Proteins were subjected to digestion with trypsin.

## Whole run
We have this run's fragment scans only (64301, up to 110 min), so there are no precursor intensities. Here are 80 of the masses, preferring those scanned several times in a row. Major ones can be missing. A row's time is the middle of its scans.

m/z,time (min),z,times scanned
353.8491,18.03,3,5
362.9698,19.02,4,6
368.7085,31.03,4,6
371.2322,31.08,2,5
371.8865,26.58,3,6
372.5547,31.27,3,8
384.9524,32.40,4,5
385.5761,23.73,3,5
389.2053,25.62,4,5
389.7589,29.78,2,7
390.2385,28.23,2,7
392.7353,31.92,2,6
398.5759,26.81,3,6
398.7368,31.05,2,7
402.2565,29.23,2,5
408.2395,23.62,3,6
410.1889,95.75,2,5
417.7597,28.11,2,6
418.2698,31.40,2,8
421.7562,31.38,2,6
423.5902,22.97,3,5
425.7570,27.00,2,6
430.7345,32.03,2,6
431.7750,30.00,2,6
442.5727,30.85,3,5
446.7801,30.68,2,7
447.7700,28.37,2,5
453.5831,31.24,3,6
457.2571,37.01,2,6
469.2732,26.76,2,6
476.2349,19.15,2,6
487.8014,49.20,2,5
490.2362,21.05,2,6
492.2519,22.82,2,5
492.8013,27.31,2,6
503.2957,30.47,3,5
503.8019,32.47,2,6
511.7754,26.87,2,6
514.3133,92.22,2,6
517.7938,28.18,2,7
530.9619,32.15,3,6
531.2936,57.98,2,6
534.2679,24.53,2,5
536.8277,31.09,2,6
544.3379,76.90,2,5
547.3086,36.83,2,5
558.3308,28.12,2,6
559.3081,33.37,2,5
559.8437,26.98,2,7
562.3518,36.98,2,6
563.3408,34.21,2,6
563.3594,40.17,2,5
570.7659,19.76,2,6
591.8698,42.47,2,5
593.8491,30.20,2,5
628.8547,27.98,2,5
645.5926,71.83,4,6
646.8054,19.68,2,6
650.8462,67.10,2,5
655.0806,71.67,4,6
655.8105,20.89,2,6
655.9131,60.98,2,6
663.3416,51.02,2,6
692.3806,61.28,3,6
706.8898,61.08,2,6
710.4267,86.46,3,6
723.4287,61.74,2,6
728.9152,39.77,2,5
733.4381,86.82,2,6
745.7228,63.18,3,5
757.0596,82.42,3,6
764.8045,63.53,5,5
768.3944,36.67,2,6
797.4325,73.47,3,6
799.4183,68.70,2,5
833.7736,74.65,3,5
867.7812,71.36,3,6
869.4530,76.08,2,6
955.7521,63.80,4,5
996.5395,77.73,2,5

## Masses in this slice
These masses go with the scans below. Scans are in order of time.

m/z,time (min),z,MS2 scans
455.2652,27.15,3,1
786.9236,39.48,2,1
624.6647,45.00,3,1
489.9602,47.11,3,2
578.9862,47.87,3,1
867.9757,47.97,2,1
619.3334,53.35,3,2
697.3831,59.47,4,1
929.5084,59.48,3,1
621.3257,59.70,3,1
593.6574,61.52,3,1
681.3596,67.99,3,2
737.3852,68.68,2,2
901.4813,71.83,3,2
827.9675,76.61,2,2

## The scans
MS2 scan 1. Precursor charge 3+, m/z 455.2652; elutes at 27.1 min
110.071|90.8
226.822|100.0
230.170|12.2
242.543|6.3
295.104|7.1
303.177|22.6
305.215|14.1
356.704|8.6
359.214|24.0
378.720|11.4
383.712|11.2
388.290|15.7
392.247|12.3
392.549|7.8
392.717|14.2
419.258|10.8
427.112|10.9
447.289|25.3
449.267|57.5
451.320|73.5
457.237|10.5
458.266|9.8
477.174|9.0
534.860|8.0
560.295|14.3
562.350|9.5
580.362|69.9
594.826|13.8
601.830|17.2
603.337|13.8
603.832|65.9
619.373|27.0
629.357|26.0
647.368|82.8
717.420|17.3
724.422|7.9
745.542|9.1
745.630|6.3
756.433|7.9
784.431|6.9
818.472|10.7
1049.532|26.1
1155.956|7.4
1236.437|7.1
Proposed peptide: [+304.2071]-SGPTHEK[+304.2071]
Probability: 0.99
Also possible: none found
Annotated peaks: [(110.071, "H immonium"), (647.368, "b4"), (451.320, "y1"), (580.362, "y2"), (449.267, "b2"), (619.373, "a4"), (629.357, "b4-H2O"), (359.214, "y3(2+)"), (717.420, "y3"), (392.717, "b5(2+)"), (305.215, "intact tag"), (392.247, "b1"), (383.712, "b5-H2O(2+)"), (818.472, "y4"), (457.237, "b6(2+)"), (458.266, "y5(2+)"), (562.350, "y2-H2O"), (756.433, "a5"), (784.431, "b5")]

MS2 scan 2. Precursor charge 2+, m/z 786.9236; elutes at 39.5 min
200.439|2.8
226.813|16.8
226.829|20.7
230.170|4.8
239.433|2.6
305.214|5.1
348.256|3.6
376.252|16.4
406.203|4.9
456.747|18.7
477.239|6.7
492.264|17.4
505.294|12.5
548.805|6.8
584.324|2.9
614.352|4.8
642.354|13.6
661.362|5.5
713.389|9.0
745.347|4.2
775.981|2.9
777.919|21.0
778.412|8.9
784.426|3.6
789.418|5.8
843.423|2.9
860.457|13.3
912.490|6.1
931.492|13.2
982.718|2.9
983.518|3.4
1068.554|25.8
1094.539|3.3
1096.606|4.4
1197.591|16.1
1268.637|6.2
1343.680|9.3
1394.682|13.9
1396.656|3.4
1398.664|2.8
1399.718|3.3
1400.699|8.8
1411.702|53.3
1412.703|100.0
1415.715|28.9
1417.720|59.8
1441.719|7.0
Proposed peptide: [+304.2071]-AEHAAQALASGSR
Probability: 0.99
Also possible: none found
Annotated peaks: [(1068.554, "y11"), (777.919, "p-H2O(2+)"), (456.747, "b6(2+)"), (492.264, "b7(2+)"), (376.252, "b1"), (1197.591, "y12"), (642.354, "b3"), (860.457, "y9"), (931.492, "y10"), (505.294, "b2"), (713.389, "b4"), (778.412, "p-NH3(2+)"), (548.805, "b8(2+)"), (477.239, "y5"), (912.490, "b6"), (789.418, "y8"), (661.362, "y7"), (305.214, "intact tag"), (406.203, "y4"), (614.352, "a3"), (1096.606, "b8"), (348.256, "a1"), (784.426, "b5"), (983.518, "b7"), (584.324, "b9(2+)"), (843.423, "y9-NH3")]

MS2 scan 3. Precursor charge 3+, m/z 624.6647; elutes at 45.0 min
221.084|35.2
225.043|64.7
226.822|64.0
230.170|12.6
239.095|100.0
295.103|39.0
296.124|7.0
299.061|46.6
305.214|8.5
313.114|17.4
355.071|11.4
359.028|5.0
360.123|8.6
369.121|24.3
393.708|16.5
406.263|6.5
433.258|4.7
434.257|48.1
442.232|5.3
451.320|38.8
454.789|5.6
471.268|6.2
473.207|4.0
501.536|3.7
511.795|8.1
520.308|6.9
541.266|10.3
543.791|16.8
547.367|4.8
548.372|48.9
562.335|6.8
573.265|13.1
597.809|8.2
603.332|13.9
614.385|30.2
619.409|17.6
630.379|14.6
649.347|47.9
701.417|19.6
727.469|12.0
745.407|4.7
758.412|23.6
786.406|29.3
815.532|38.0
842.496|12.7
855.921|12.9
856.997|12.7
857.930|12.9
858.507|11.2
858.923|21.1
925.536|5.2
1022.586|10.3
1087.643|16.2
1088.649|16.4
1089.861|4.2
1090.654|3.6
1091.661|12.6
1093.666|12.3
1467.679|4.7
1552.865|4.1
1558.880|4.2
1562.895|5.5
Proposed peptide: [+304.2071]-GGTEHPM[+15.9949]DLYK[+304.2071]
Probability: 0.99
Also possible: none found
Annotated peaks: [(649.347, "b4"), (451.320, "y1"), (614.385, "y2"), (786.406, "b5"), (758.412, "a5"), (543.791, "y6(2+)"), (393.708, "b5(2+)"), (603.332, "p-CH4SO(3+)"), (573.265, "b8(2+)"), (842.496, "y4"), (727.469, "y3"), (1022.586, "y6-CH4SO"), (360.123, "int PM[+15.9949]D"), (305.214, "intact tag"), (511.795, "y6-CH4SO(2+)"), (520.308, "b3"), (442.232, "b6(2+)"), (925.536, "y5-CH4SO"), (473.207, "int PM[+15.9949]DL")]

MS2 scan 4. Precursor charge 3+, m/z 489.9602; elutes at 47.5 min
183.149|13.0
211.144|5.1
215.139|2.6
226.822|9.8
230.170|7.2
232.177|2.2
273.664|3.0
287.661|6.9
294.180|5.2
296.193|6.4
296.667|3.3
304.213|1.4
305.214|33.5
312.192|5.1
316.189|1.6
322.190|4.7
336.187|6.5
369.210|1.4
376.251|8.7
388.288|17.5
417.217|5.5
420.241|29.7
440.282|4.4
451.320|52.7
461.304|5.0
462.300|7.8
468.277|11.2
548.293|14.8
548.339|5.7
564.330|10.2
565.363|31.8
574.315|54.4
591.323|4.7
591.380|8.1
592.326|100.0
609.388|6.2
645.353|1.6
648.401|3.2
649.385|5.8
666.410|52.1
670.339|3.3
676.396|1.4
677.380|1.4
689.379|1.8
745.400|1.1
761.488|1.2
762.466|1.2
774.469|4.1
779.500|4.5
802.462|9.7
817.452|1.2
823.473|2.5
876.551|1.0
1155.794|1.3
Proposed peptide: [+304.2071]-N[+0.9840]ATPITNK[+304.2071]
Probability: 0.99
Also possible: none found
Annotated peaks: [(592.326, "b3"), (574.315, "b3-H2O"), (451.320, "y1"), (666.410, "y3"), (305.214, "intact tag"), (565.363, "y2"), (420.241, "b1"), (183.149, "int PI-CO"), (564.330, "a3"), (802.462, "b5"), (649.385, "y3-NH3"), (548.339, "y2-NH3"), (294.180, "int TPI-H2O"), (312.192, "int TPI"), (211.144, "int PI"), (779.500, "y4"), (774.469, "a5"), (648.401, "y3-H2O"), (215.139, "int IT"), (689.379, "b4"), (761.488, "y4-H2O"), (762.466, "y4-NH3"), (876.551, "y5")]

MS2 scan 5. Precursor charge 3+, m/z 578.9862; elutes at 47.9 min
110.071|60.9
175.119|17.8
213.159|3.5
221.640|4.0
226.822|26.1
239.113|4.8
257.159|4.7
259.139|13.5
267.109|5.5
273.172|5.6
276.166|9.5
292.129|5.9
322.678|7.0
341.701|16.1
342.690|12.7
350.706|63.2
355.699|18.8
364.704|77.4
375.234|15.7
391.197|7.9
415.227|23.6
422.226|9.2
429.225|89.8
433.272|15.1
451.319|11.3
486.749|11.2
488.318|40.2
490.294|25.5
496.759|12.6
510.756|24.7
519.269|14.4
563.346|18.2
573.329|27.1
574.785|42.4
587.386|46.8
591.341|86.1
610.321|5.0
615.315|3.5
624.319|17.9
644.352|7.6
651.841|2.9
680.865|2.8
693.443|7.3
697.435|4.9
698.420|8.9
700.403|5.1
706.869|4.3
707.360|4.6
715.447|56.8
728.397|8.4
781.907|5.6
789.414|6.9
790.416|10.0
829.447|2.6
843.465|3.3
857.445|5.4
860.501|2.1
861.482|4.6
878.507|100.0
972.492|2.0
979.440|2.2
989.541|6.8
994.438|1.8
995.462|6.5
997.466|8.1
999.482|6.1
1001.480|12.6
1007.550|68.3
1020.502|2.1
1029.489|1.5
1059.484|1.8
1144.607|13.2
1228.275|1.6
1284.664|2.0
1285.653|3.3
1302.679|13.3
Proposed peptide: [+304.2071]-QGTHEYQVLVTR
Probability: 0.99
Also possible: none found
Annotated peaks: [(878.507, "y7"), (429.225, "b5(2+)"), (591.341, "b3"), (364.704, "b4(2+)"), (1007.550, "y8"), (110.071, "H immonium"), (715.447, "y6"), (587.386, "y5"), (574.785, "b7(2+)"), (488.318, "y4"), (573.329, "b3-H2O"), (490.294, "b2"), (510.756, "b6(2+)"), (355.699, "b4-H2O(2+)"), (563.346, "a3"), (624.319, "b8(2+)"), (175.119, "y1"), (375.234, "y3"), (433.272, "b1"), (259.139, "y2-NH3"), (1302.679, "y11"), (1144.607, "y9"), (276.166, "y2"), (698.420, "y6-NH3"), (728.397, "b4"), (391.197, "int YQV"), (989.541, "y8-H2O"), (292.129, "int YQ"), (267.109, "int HE"), (857.445, "b5"), (700.403, "a4"), (697.435, "y6-H2O"), (239.113, "int TH"), (861.482, "y7-NH3"), (213.159, "int VL"), (615.315, "b8-H2O(2+)"), (1285.653, "y11-NH3"), (651.841, "y11(2+)"), (680.865, "b9(2+)"), (829.447, "a5"), (1020.502, "b6"), (860.501, "y7-H2O"), (1284.664, "y11-H2O")]

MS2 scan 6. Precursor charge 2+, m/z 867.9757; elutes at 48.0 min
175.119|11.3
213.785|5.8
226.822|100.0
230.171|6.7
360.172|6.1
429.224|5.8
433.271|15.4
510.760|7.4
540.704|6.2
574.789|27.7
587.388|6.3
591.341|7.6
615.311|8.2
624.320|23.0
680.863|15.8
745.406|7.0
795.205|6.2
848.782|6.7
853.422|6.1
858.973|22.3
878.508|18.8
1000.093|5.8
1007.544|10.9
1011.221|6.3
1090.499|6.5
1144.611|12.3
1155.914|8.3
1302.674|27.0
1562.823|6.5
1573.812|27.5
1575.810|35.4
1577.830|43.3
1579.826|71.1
The same neutral mass as scan 5, in a different charge state and at about the same time. Shared peaks include that scan's b8(2+), b9(2+), y1, y5, y7, y8, y9 and y11.
Proposed peptide: [+304.2071]-QGTHEYQVLVTR
Probability: 0.99
Also possible: none found
Annotated peaks: [(574.789, "b7(2+)"), (1302.674, "y11"), (624.320, "b8(2+)"), (858.973, "p-H2O(2+)"), (878.508, "y7"), (680.863, "b9(2+)"), (433.271, "b1"), (1144.611, "y9"), (175.119, "y1"), (1007.544, "y8"), (615.311, "b8-H2O(2+)"), (591.341, "b3"), (510.760, "b6(2+)"), (587.388, "y5")]

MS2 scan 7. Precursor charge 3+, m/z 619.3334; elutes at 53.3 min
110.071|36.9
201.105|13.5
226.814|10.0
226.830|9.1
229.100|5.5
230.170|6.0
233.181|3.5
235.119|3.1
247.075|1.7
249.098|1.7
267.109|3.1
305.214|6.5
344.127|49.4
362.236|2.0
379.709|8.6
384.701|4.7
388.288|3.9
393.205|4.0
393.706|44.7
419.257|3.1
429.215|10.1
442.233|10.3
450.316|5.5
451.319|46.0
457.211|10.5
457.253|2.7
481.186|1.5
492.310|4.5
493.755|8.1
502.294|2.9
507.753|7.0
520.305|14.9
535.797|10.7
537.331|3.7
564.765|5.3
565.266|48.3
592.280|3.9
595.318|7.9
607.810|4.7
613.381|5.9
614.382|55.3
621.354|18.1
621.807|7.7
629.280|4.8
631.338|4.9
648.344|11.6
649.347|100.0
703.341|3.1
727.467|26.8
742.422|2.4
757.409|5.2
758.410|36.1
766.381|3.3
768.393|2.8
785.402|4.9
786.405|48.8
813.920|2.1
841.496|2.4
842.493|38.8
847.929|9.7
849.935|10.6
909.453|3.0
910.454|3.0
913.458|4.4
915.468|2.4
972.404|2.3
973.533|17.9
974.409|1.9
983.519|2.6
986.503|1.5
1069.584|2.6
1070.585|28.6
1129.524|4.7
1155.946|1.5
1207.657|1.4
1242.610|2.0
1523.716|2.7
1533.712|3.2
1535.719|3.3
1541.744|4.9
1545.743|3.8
Compared with scan 3, the neutral mass is about 15.99 Da lighter. Shared peaks include scan 3's b4, b5, b5(2+), b6(2+), y1, y2, y3 and y4. Shifted by that mass, divided by the ion's charge: that scan's b8(2+) to 565.266, y6(2+) to 535.797.
Proposed peptide: [+304.2071]-GGTEHPMDLYK[+304.2071]
Probability: 0.99
Also possible: none found
Annotated peaks: [(649.347, "b4"), (614.382, "y2"), (344.127, "int PMD"), (786.405, "b5"), (565.266, "b8(2+)"), (451.319, "y1"), (393.706, "b5(2+)"), (842.493, "y4"), (110.071, "H immonium"), (758.410, "a5"), (1070.585, "y6"), (727.467, "y3"), (621.354, "a4"), (973.533, "y5"), (520.305, "b3"), (201.105, "int PM-CO"), (535.797, "y6(2+)"), (457.211, "int PMDL"), (442.233, "b6(2+)"), (595.318, "y7-H2O(2+)"), (621.807, "b9(2+)"), (507.753, "b7(2+)"), (305.214, "intact tag"), (229.100, "int PM"), (631.338, "b4-H2O"), (384.701, "b5-H2O(2+)"), (1129.524, "b8"), (492.310, "a3"), (267.109, "int EH"), (235.119, "int HP"), (703.341, "b10(2+)"), (419.257, "b2"), (502.294, "b3-H2O"), (768.393, "b5-H2O"), (1242.610, "b9"), (362.236, "b1"), (249.098, "int EH-H2O"), (247.075, "int MD"), (481.186, "int HPMD")]

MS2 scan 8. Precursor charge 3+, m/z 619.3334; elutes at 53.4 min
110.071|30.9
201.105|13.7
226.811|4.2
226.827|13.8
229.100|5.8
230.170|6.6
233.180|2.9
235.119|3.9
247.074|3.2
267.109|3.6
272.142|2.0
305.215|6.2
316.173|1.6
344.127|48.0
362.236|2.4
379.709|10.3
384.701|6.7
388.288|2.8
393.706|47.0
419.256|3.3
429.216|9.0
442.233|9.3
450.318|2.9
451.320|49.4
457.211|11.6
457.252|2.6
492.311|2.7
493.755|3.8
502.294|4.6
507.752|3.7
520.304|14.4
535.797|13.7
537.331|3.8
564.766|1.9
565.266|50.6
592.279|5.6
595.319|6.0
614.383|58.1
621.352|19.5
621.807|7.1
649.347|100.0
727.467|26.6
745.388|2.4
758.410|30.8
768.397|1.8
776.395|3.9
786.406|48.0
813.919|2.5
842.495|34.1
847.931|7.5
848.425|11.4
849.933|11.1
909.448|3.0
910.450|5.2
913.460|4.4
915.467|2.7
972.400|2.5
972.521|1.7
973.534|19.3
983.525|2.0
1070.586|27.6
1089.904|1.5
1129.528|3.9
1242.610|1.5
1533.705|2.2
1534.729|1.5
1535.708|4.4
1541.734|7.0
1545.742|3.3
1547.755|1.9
Same precursor as scan 7 and at about the same time. Shared peaks include scan 7's b9(2+), y1, y2, y3, y4, y5, y6 and y6(2+).
Proposed peptide: [+304.2071]-GGTEHPMDLYK[+304.2071]
Probability: 0.99
Also possible: none found
Annotated peaks: [(649.347, "b4"), (614.383, "y2"), (565.266, "b8(2+)"), (451.320, "y1"), (786.406, "b5"), (344.127, "int PMD"), (393.706, "b5(2+)"), (842.495, "y4"), (110.071, "H immonium"), (758.410, "a5"), (1070.586, "y6"), (727.467, "y3"), (621.352, "a4"), (973.534, "y5"), (520.304, "b3"), (201.105, "int PM-CO"), (535.797, "y6(2+)"), (457.211, "int PMDL"), (442.233, "b6(2+)"), (621.807, "b9(2+)"), (384.701, "b5-H2O(2+)"), (305.215, "intact tag"), (595.319, "y7-H2O(2+)"), (229.100, "int PM"), (502.294, "b3-H2O"), (235.119, "int HP"), (1129.528, "b8"), (507.752, "b7(2+)"), (267.109, "int EH"), (419.256, "b2"), (247.074, "int MD"), (492.311, "a3"), (362.236, "b1"), (768.397, "b5-H2O"), (1242.610, "b9")]

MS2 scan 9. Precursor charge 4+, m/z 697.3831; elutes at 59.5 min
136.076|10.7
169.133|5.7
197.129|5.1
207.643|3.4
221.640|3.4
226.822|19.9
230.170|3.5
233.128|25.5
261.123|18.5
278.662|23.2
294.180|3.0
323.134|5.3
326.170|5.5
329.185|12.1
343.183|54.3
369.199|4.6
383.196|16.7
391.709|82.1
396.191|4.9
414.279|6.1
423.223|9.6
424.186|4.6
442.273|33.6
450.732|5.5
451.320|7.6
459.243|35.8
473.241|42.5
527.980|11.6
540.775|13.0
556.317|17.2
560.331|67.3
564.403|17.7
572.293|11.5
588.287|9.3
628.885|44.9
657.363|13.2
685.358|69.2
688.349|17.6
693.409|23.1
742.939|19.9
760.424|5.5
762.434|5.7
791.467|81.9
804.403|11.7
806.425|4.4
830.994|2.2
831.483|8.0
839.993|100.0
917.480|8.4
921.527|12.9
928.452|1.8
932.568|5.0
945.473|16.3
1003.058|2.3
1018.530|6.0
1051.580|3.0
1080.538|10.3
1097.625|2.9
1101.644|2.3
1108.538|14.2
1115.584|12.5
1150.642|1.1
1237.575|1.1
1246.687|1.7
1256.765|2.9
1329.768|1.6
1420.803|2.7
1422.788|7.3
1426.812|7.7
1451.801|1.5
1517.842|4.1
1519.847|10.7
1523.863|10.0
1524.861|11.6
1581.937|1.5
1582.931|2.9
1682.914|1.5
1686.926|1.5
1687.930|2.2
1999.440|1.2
Proposed peptide: [+304.2071]-HNEPYYPPVEPARPVGDLK[+304.2071]
Probability: 0.99
Also possible: none found
Annotated peaks: [(839.993, "y13(2+)"), (391.709, "b4(2+)"), (791.467, "y12(2+)"), (685.358, "b3"), (560.331, "y13(3+)"), (343.183, "b3(2+)"), (628.885, "y9(2+)"), (473.241, "b5(2+)"), (442.273, "b1"), (233.128, "int PY-CO"), (278.662, "b2(2+)"), (693.409, "y10(2+)"), (742.939, "y11(2+)"), (261.123, "int PY"), (564.403, "y2"), (556.317, "b2"), (383.196, "b4-NH3(2+)"), (945.473, "b5"), (1108.538, "b6"), (657.363, "a3"), (921.527, "y14(2+)"), (527.980, "y12(3+)"), (136.076, "Y immonium"), (1080.538, "a6"), (423.223, "int PPVE"), (917.480, "a5"), (831.483, "y13-NH3(2+)"), (451.320, "y1"), (414.279, "a1"), (169.133, "int PV-CO"), (326.170, "int PVE"), (197.129, "int PV"), (932.568, "y6"), (424.186, "int PYY"), (221.640, "b1(2+)"), (1051.580, "y16(2+)"), (294.180, "int PPV"), (1256.765, "y9"), (1003.058, "y15(2+)"), (830.994, "y13-H2O(2+)"), (928.452, "b5-NH3"), (1581.937, "y12")]

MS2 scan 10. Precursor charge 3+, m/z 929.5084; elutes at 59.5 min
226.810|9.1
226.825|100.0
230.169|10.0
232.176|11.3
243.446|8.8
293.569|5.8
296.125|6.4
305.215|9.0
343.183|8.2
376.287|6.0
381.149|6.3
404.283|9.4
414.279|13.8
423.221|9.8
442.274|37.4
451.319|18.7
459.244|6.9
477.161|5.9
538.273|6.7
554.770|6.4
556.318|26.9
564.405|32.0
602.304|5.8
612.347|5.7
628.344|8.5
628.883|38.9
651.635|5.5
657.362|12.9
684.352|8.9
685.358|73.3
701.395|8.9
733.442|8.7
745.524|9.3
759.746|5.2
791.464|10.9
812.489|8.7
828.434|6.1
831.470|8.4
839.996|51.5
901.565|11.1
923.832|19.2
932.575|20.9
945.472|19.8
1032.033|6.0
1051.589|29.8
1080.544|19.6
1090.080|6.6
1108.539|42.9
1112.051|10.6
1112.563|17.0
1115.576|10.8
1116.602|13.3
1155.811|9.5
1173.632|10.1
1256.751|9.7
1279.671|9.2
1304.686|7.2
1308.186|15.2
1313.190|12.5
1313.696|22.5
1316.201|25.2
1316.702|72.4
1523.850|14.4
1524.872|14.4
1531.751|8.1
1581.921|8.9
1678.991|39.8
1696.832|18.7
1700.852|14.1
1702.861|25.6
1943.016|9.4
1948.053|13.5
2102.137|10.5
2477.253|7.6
The same neutral mass as scan 9, in a different charge state and at about the same time. Shared peaks include scan 9's y2, y6, y9, y9(2+), y12, y12(2+), y13(2+) and y16(2+).
Proposed peptide: [+304.2071]-HNEPYYPPVEPARPVGDLK[+304.2071]
Probability: 0.99
Also possible: none found
Annotated peaks: [(685.358, "b3"), (839.996, "y13(2+)"), (1108.539, "b6"), (1678.991, "y13"), (628.883, "y9(2+)"), (442.274, "b1"), (564.405, "y2"), (1051.589, "y16(2+)"), (556.318, "b2"), (932.575, "y6"), (945.472, "b5"), (1080.544, "a6"), (923.832, "p-NH3(3+)"), (451.319, "y1"), (414.279, "a1"), (657.362, "a3"), (791.464, "y12(2+)"), (1112.051, "b17(2+)"), (2102.137, "y16"), (423.221, "int PPVE"), (1256.751, "y9"), (305.215, "intact tag"), (1581.921, "y12"), (701.395, "y16(3+)"), (831.470, "y13-NH3(2+)"), (343.183, "b3(2+)"), (554.770, "b6(2+)")]

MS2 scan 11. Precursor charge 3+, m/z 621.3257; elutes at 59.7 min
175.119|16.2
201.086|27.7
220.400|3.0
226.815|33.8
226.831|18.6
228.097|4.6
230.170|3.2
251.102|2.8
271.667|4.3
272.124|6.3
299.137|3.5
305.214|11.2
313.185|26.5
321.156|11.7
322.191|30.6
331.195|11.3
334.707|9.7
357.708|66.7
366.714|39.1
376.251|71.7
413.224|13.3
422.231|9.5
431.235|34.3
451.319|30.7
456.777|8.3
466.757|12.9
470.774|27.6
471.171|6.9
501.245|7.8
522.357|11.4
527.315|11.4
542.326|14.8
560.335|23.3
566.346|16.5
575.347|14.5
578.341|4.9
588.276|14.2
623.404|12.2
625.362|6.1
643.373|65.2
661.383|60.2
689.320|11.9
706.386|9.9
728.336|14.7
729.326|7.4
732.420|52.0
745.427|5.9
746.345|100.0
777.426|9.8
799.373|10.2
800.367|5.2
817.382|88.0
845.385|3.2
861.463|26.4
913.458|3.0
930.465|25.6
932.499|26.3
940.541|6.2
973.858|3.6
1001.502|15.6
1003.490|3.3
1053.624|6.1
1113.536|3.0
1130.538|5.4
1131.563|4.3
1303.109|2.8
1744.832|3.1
Proposed peptide: [+304.2071]-APSTAEALAGTSYYR
Probability: 0.99
Also possible: none found
Annotated peaks: [(746.345, "y6"), (817.382, "y7"), (376.251, "b1"), (643.373, "b4-H2O"), (661.383, "b4"), (732.420, "b5"), (201.086, "int AE"), (313.185, "int ALAG"), (861.463, "b6"), (932.499, "b7"), (930.465, "y8"), (560.335, "b3"), (175.119, "y1"), (1001.502, "y9"), (542.326, "b3-H2O"), (728.336, "y6-H2O"), (588.276, "y4"), (689.320, "y5"), (321.156, "y2-NH3"), (305.214, "intact tag"), (799.373, "y7-H2O"), (501.245, "y3"), (729.326, "y6-NH3"), (272.124, "int AEA"), (1130.538, "y10"), (251.102, "int SY")]

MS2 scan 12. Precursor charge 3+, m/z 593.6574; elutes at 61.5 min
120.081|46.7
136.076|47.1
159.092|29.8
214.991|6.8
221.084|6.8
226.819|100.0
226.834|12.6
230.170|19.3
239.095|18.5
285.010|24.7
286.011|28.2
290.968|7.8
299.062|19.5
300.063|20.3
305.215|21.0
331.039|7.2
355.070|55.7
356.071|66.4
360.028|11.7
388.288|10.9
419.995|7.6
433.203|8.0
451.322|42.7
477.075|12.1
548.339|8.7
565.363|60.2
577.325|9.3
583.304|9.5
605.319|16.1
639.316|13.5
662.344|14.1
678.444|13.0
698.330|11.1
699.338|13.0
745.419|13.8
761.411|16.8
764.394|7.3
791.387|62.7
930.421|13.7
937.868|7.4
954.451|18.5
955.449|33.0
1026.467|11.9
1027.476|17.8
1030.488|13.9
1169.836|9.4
Proposed peptide: [+304.2071]-NGEGEYFINK[+304.2071]
Probability: 0.98
Also possible: none found
Annotated peaks: [(791.387, "b5"), (565.363, "y2"), (136.076, "Y immonium"), (120.081, "F immonium"), (451.322, "y1"), (305.215, "intact tag"), (954.451, "b6"), (605.319, "b3"), (662.344, "b4"), (678.444, "y3"), (577.325, "a3"), (548.339, "y2-NH3")]

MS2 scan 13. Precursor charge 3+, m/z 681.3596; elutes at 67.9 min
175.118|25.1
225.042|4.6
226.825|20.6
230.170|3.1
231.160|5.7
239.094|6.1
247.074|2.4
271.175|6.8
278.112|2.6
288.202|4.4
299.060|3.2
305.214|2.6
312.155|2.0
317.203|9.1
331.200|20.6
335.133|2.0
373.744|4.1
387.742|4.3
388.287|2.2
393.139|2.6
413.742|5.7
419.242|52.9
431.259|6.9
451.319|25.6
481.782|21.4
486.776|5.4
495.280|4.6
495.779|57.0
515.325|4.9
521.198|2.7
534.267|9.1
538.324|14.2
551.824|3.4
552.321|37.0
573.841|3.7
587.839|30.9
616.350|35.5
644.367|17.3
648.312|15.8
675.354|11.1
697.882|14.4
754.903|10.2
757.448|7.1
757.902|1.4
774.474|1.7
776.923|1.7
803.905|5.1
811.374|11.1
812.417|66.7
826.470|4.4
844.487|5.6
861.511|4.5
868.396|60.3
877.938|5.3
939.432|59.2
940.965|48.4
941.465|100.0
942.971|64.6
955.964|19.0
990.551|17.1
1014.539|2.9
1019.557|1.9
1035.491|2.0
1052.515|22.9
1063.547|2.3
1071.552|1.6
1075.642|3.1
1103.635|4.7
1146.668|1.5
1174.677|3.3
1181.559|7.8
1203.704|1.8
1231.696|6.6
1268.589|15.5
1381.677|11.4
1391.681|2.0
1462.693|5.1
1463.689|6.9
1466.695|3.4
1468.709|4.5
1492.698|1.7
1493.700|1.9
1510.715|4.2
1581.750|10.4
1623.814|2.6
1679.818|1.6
Proposed peptide: [+304.2071]-RAELSELAGYNDMIR
Probability: 0.99
Also possible: none found
Annotated peaks: [(812.417, "b12(2+)"), (868.396, "y7"), (939.432, "y8"), (495.779, "b6(2+)"), (419.242, "y3"), (552.321, "b7(2+)"), (616.350, "b9(2+)"), (587.839, "b8(2+)"), (175.118, "y1"), (1052.515, "y9"), (331.200, "b3(2+)"), (644.367, "b3-NH3"), (990.551, "b6"), (648.312, "y5"), (1268.589, "y11"), (697.882, "b10(2+)"), (1381.677, "y12"), (811.374, "y6"), (675.354, "p-H2O(3+)"), (1581.750, "y14"), (754.903, "b11(2+)"), (534.267, "y4"), (1181.559, "y10"), (757.448, "b4-NH3"), (431.259, "b5(2+)"), (271.175, "y2-NH3"), (1231.696, "b9"), (231.160, "b1(2+)"), (844.487, "b5-NH3"), (486.776, "b6-H2O(2+)"), (877.938, "b13(2+)"), (803.905, "b12-NH3(2+)"), (515.325, "b2-NH3"), (1103.635, "b7"), (861.511, "b5"), (288.202, "y2"), (387.742, "b4(2+)"), (1510.715, "y13"), (1174.677, "b8"), (1075.642, "a7"), (393.139, "int YND"), (278.112, "int YN"), (1623.814, "b12"), (305.214, "intact tag"), (247.074, "int DM"), (335.133, "int GYN"), (1035.491, "y9-NH3"), (1493.700, "y13-NH3"), (1203.704, "a9"), (1492.698, "y13-H2O"), (774.474, "b4")]

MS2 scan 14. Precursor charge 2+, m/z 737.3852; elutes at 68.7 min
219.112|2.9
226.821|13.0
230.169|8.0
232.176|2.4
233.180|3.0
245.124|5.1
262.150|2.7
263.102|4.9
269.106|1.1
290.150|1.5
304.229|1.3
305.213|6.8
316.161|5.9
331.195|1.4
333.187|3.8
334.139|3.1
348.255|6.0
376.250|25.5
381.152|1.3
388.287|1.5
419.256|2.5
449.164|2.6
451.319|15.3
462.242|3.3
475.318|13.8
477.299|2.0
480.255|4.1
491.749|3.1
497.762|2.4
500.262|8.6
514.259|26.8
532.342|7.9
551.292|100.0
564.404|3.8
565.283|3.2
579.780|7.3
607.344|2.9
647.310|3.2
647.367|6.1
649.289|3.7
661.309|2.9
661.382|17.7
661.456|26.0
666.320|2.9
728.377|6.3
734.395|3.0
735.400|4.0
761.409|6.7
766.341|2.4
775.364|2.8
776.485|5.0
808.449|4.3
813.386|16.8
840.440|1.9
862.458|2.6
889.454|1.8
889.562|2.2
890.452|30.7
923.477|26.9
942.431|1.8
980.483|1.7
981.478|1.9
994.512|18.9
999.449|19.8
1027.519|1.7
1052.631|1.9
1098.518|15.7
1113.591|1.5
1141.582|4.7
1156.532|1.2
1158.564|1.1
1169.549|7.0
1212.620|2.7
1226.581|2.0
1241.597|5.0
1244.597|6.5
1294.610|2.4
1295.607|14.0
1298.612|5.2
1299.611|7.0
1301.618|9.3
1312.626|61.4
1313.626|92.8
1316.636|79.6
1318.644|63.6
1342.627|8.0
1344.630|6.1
Proposed peptide: [+304.2071]-AVGEFDAFASR
Probability: 0.99
Also possible: none found
Annotated peaks: [(551.292, "y5"), (923.477, "b6"), (376.250, "b1"), (999.449, "y9"), (994.512, "b7"), (661.382, "b4"), (813.386, "y7"), (1098.518, "y10"), (475.318, "b2"), (532.342, "b3"), (305.213, "intact tag"), (728.377, "p-H2O(2+)"), (348.255, "a1"), (316.161, "y3-NH3"), (245.124, "y2-NH3"), (1141.582, "b8"), (808.449, "b5"), (480.255, "y4"), (333.187, "y3"), (649.289, "y6-NH3"), (462.242, "y4-H2O"), (334.139, "int GEF"), (666.320, "y6"), (1212.620, "b9"), (262.150, "y2"), (449.164, "int GEFD"), (942.431, "y8"), (1113.591, "a8"), (290.150, "int AFA")]

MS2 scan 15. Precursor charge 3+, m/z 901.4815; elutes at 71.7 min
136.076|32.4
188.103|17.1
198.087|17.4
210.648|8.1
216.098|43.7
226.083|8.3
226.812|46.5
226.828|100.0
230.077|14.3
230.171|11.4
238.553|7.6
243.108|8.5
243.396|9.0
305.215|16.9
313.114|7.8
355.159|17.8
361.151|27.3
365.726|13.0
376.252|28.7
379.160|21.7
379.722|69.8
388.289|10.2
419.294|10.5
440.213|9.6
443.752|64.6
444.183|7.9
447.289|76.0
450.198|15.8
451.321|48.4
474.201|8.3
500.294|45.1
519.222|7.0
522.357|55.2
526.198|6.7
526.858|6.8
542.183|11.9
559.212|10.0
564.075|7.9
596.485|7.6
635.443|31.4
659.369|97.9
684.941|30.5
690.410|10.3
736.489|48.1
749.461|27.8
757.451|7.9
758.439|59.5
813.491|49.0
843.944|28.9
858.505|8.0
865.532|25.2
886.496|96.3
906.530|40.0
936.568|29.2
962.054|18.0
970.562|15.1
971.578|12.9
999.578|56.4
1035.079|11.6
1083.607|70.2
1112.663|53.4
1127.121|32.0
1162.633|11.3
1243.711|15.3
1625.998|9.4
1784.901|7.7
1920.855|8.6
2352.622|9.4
Proposed peptide: NTYASPEQWQEK[+304.2071]AETLAK[+304.2071]
Probability: 0.99
Also possible: none found
Annotated peaks: [(1083.607, "y13(2+)"), (522.357, "y2"), (813.491, "y9(2+)"), (451.321, "y1"), (736.489, "y4"), (216.098, "b2"), (906.530, "y10(2+)"), (136.076, "Y immonium"), (1127.121, "y14(2+)"), (635.443, "y3"), (684.941, "y7(2+)"), (936.568, "y6"), (749.461, "y8(2+)"), (361.151, "b3-H2O"), (865.532, "y5"), (379.160, "b3"), (962.054, "y11-NH3(2+)"), (355.159, "int PEQ"), (198.087, "b2-H2O"), (188.103, "a2"), (305.215, "intact tag"), (450.198, "b4"), (970.562, "y11(2+)"), (1035.079, "y12(2+)"), (1162.633, "y15(2+)"), (690.410, "int QEK[+304.2071]"), (519.222, "b5-H2O")]

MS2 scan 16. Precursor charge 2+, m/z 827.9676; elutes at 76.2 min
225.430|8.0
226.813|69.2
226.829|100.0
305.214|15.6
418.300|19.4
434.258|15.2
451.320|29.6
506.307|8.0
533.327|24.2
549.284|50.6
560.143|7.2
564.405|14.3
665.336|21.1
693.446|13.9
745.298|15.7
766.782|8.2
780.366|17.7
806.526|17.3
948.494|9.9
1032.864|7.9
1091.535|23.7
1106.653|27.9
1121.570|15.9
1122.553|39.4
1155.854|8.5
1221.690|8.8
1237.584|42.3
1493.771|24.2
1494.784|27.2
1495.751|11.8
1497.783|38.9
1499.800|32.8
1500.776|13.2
Proposed peptide: [+304.2071]-EN[+0.9840]NWLEIK[+304.2071]
Probability: 0.99
Also possible: none found
Annotated peaks: [(549.284, "b2"), (451.320, "y1"), (1106.653, "y6"), (1091.535, "b6"), (806.526, "y4"), (305.214, "intact tag"), (434.258, "b1"), (564.405, "y2"), (693.446, "y3"), (1221.690, "y7")]

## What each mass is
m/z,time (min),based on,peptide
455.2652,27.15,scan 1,[+304.2071]-SGPTHEK[+304.2071]
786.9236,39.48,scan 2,[+304.2071]-AEHAAQALASGSR
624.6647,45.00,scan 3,[+304.2071]-GGTEHPM[+15.9949]DLYK[+304.2071]
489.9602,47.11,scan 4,[+304.2071]-N[+0.9840]ATPITNK[+304.2071]
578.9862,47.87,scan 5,[+304.2071]-QGTHEYQVLVTR
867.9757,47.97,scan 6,[+304.2071]-QGTHEYQVLVTR
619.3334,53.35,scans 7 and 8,[+304.2071]-GGTEHPMDLYK[+304.2071]
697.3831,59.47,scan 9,[+304.2071]-HNEPYYPPVEPARPVGDLK[+304.2071]
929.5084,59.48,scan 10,[+304.2071]-HNEPYYPPVEPARPVGDLK[+304.2071]
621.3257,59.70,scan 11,[+304.2071]-APSTAEALAGTSYYR
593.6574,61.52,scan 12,[+304.2071]-NGEGEYFINK[+304.2071]
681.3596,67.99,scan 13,[+304.2071]-RAELSELAGYNDMIR
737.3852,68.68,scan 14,[+304.2071]-AVGEFDAFASR
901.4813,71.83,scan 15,NTYASPEQWQEK[+304.2071]AETLAK[+304.2071]
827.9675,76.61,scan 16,[+304.2071]-EN[+0.9840]NWLEIK[+304.2071]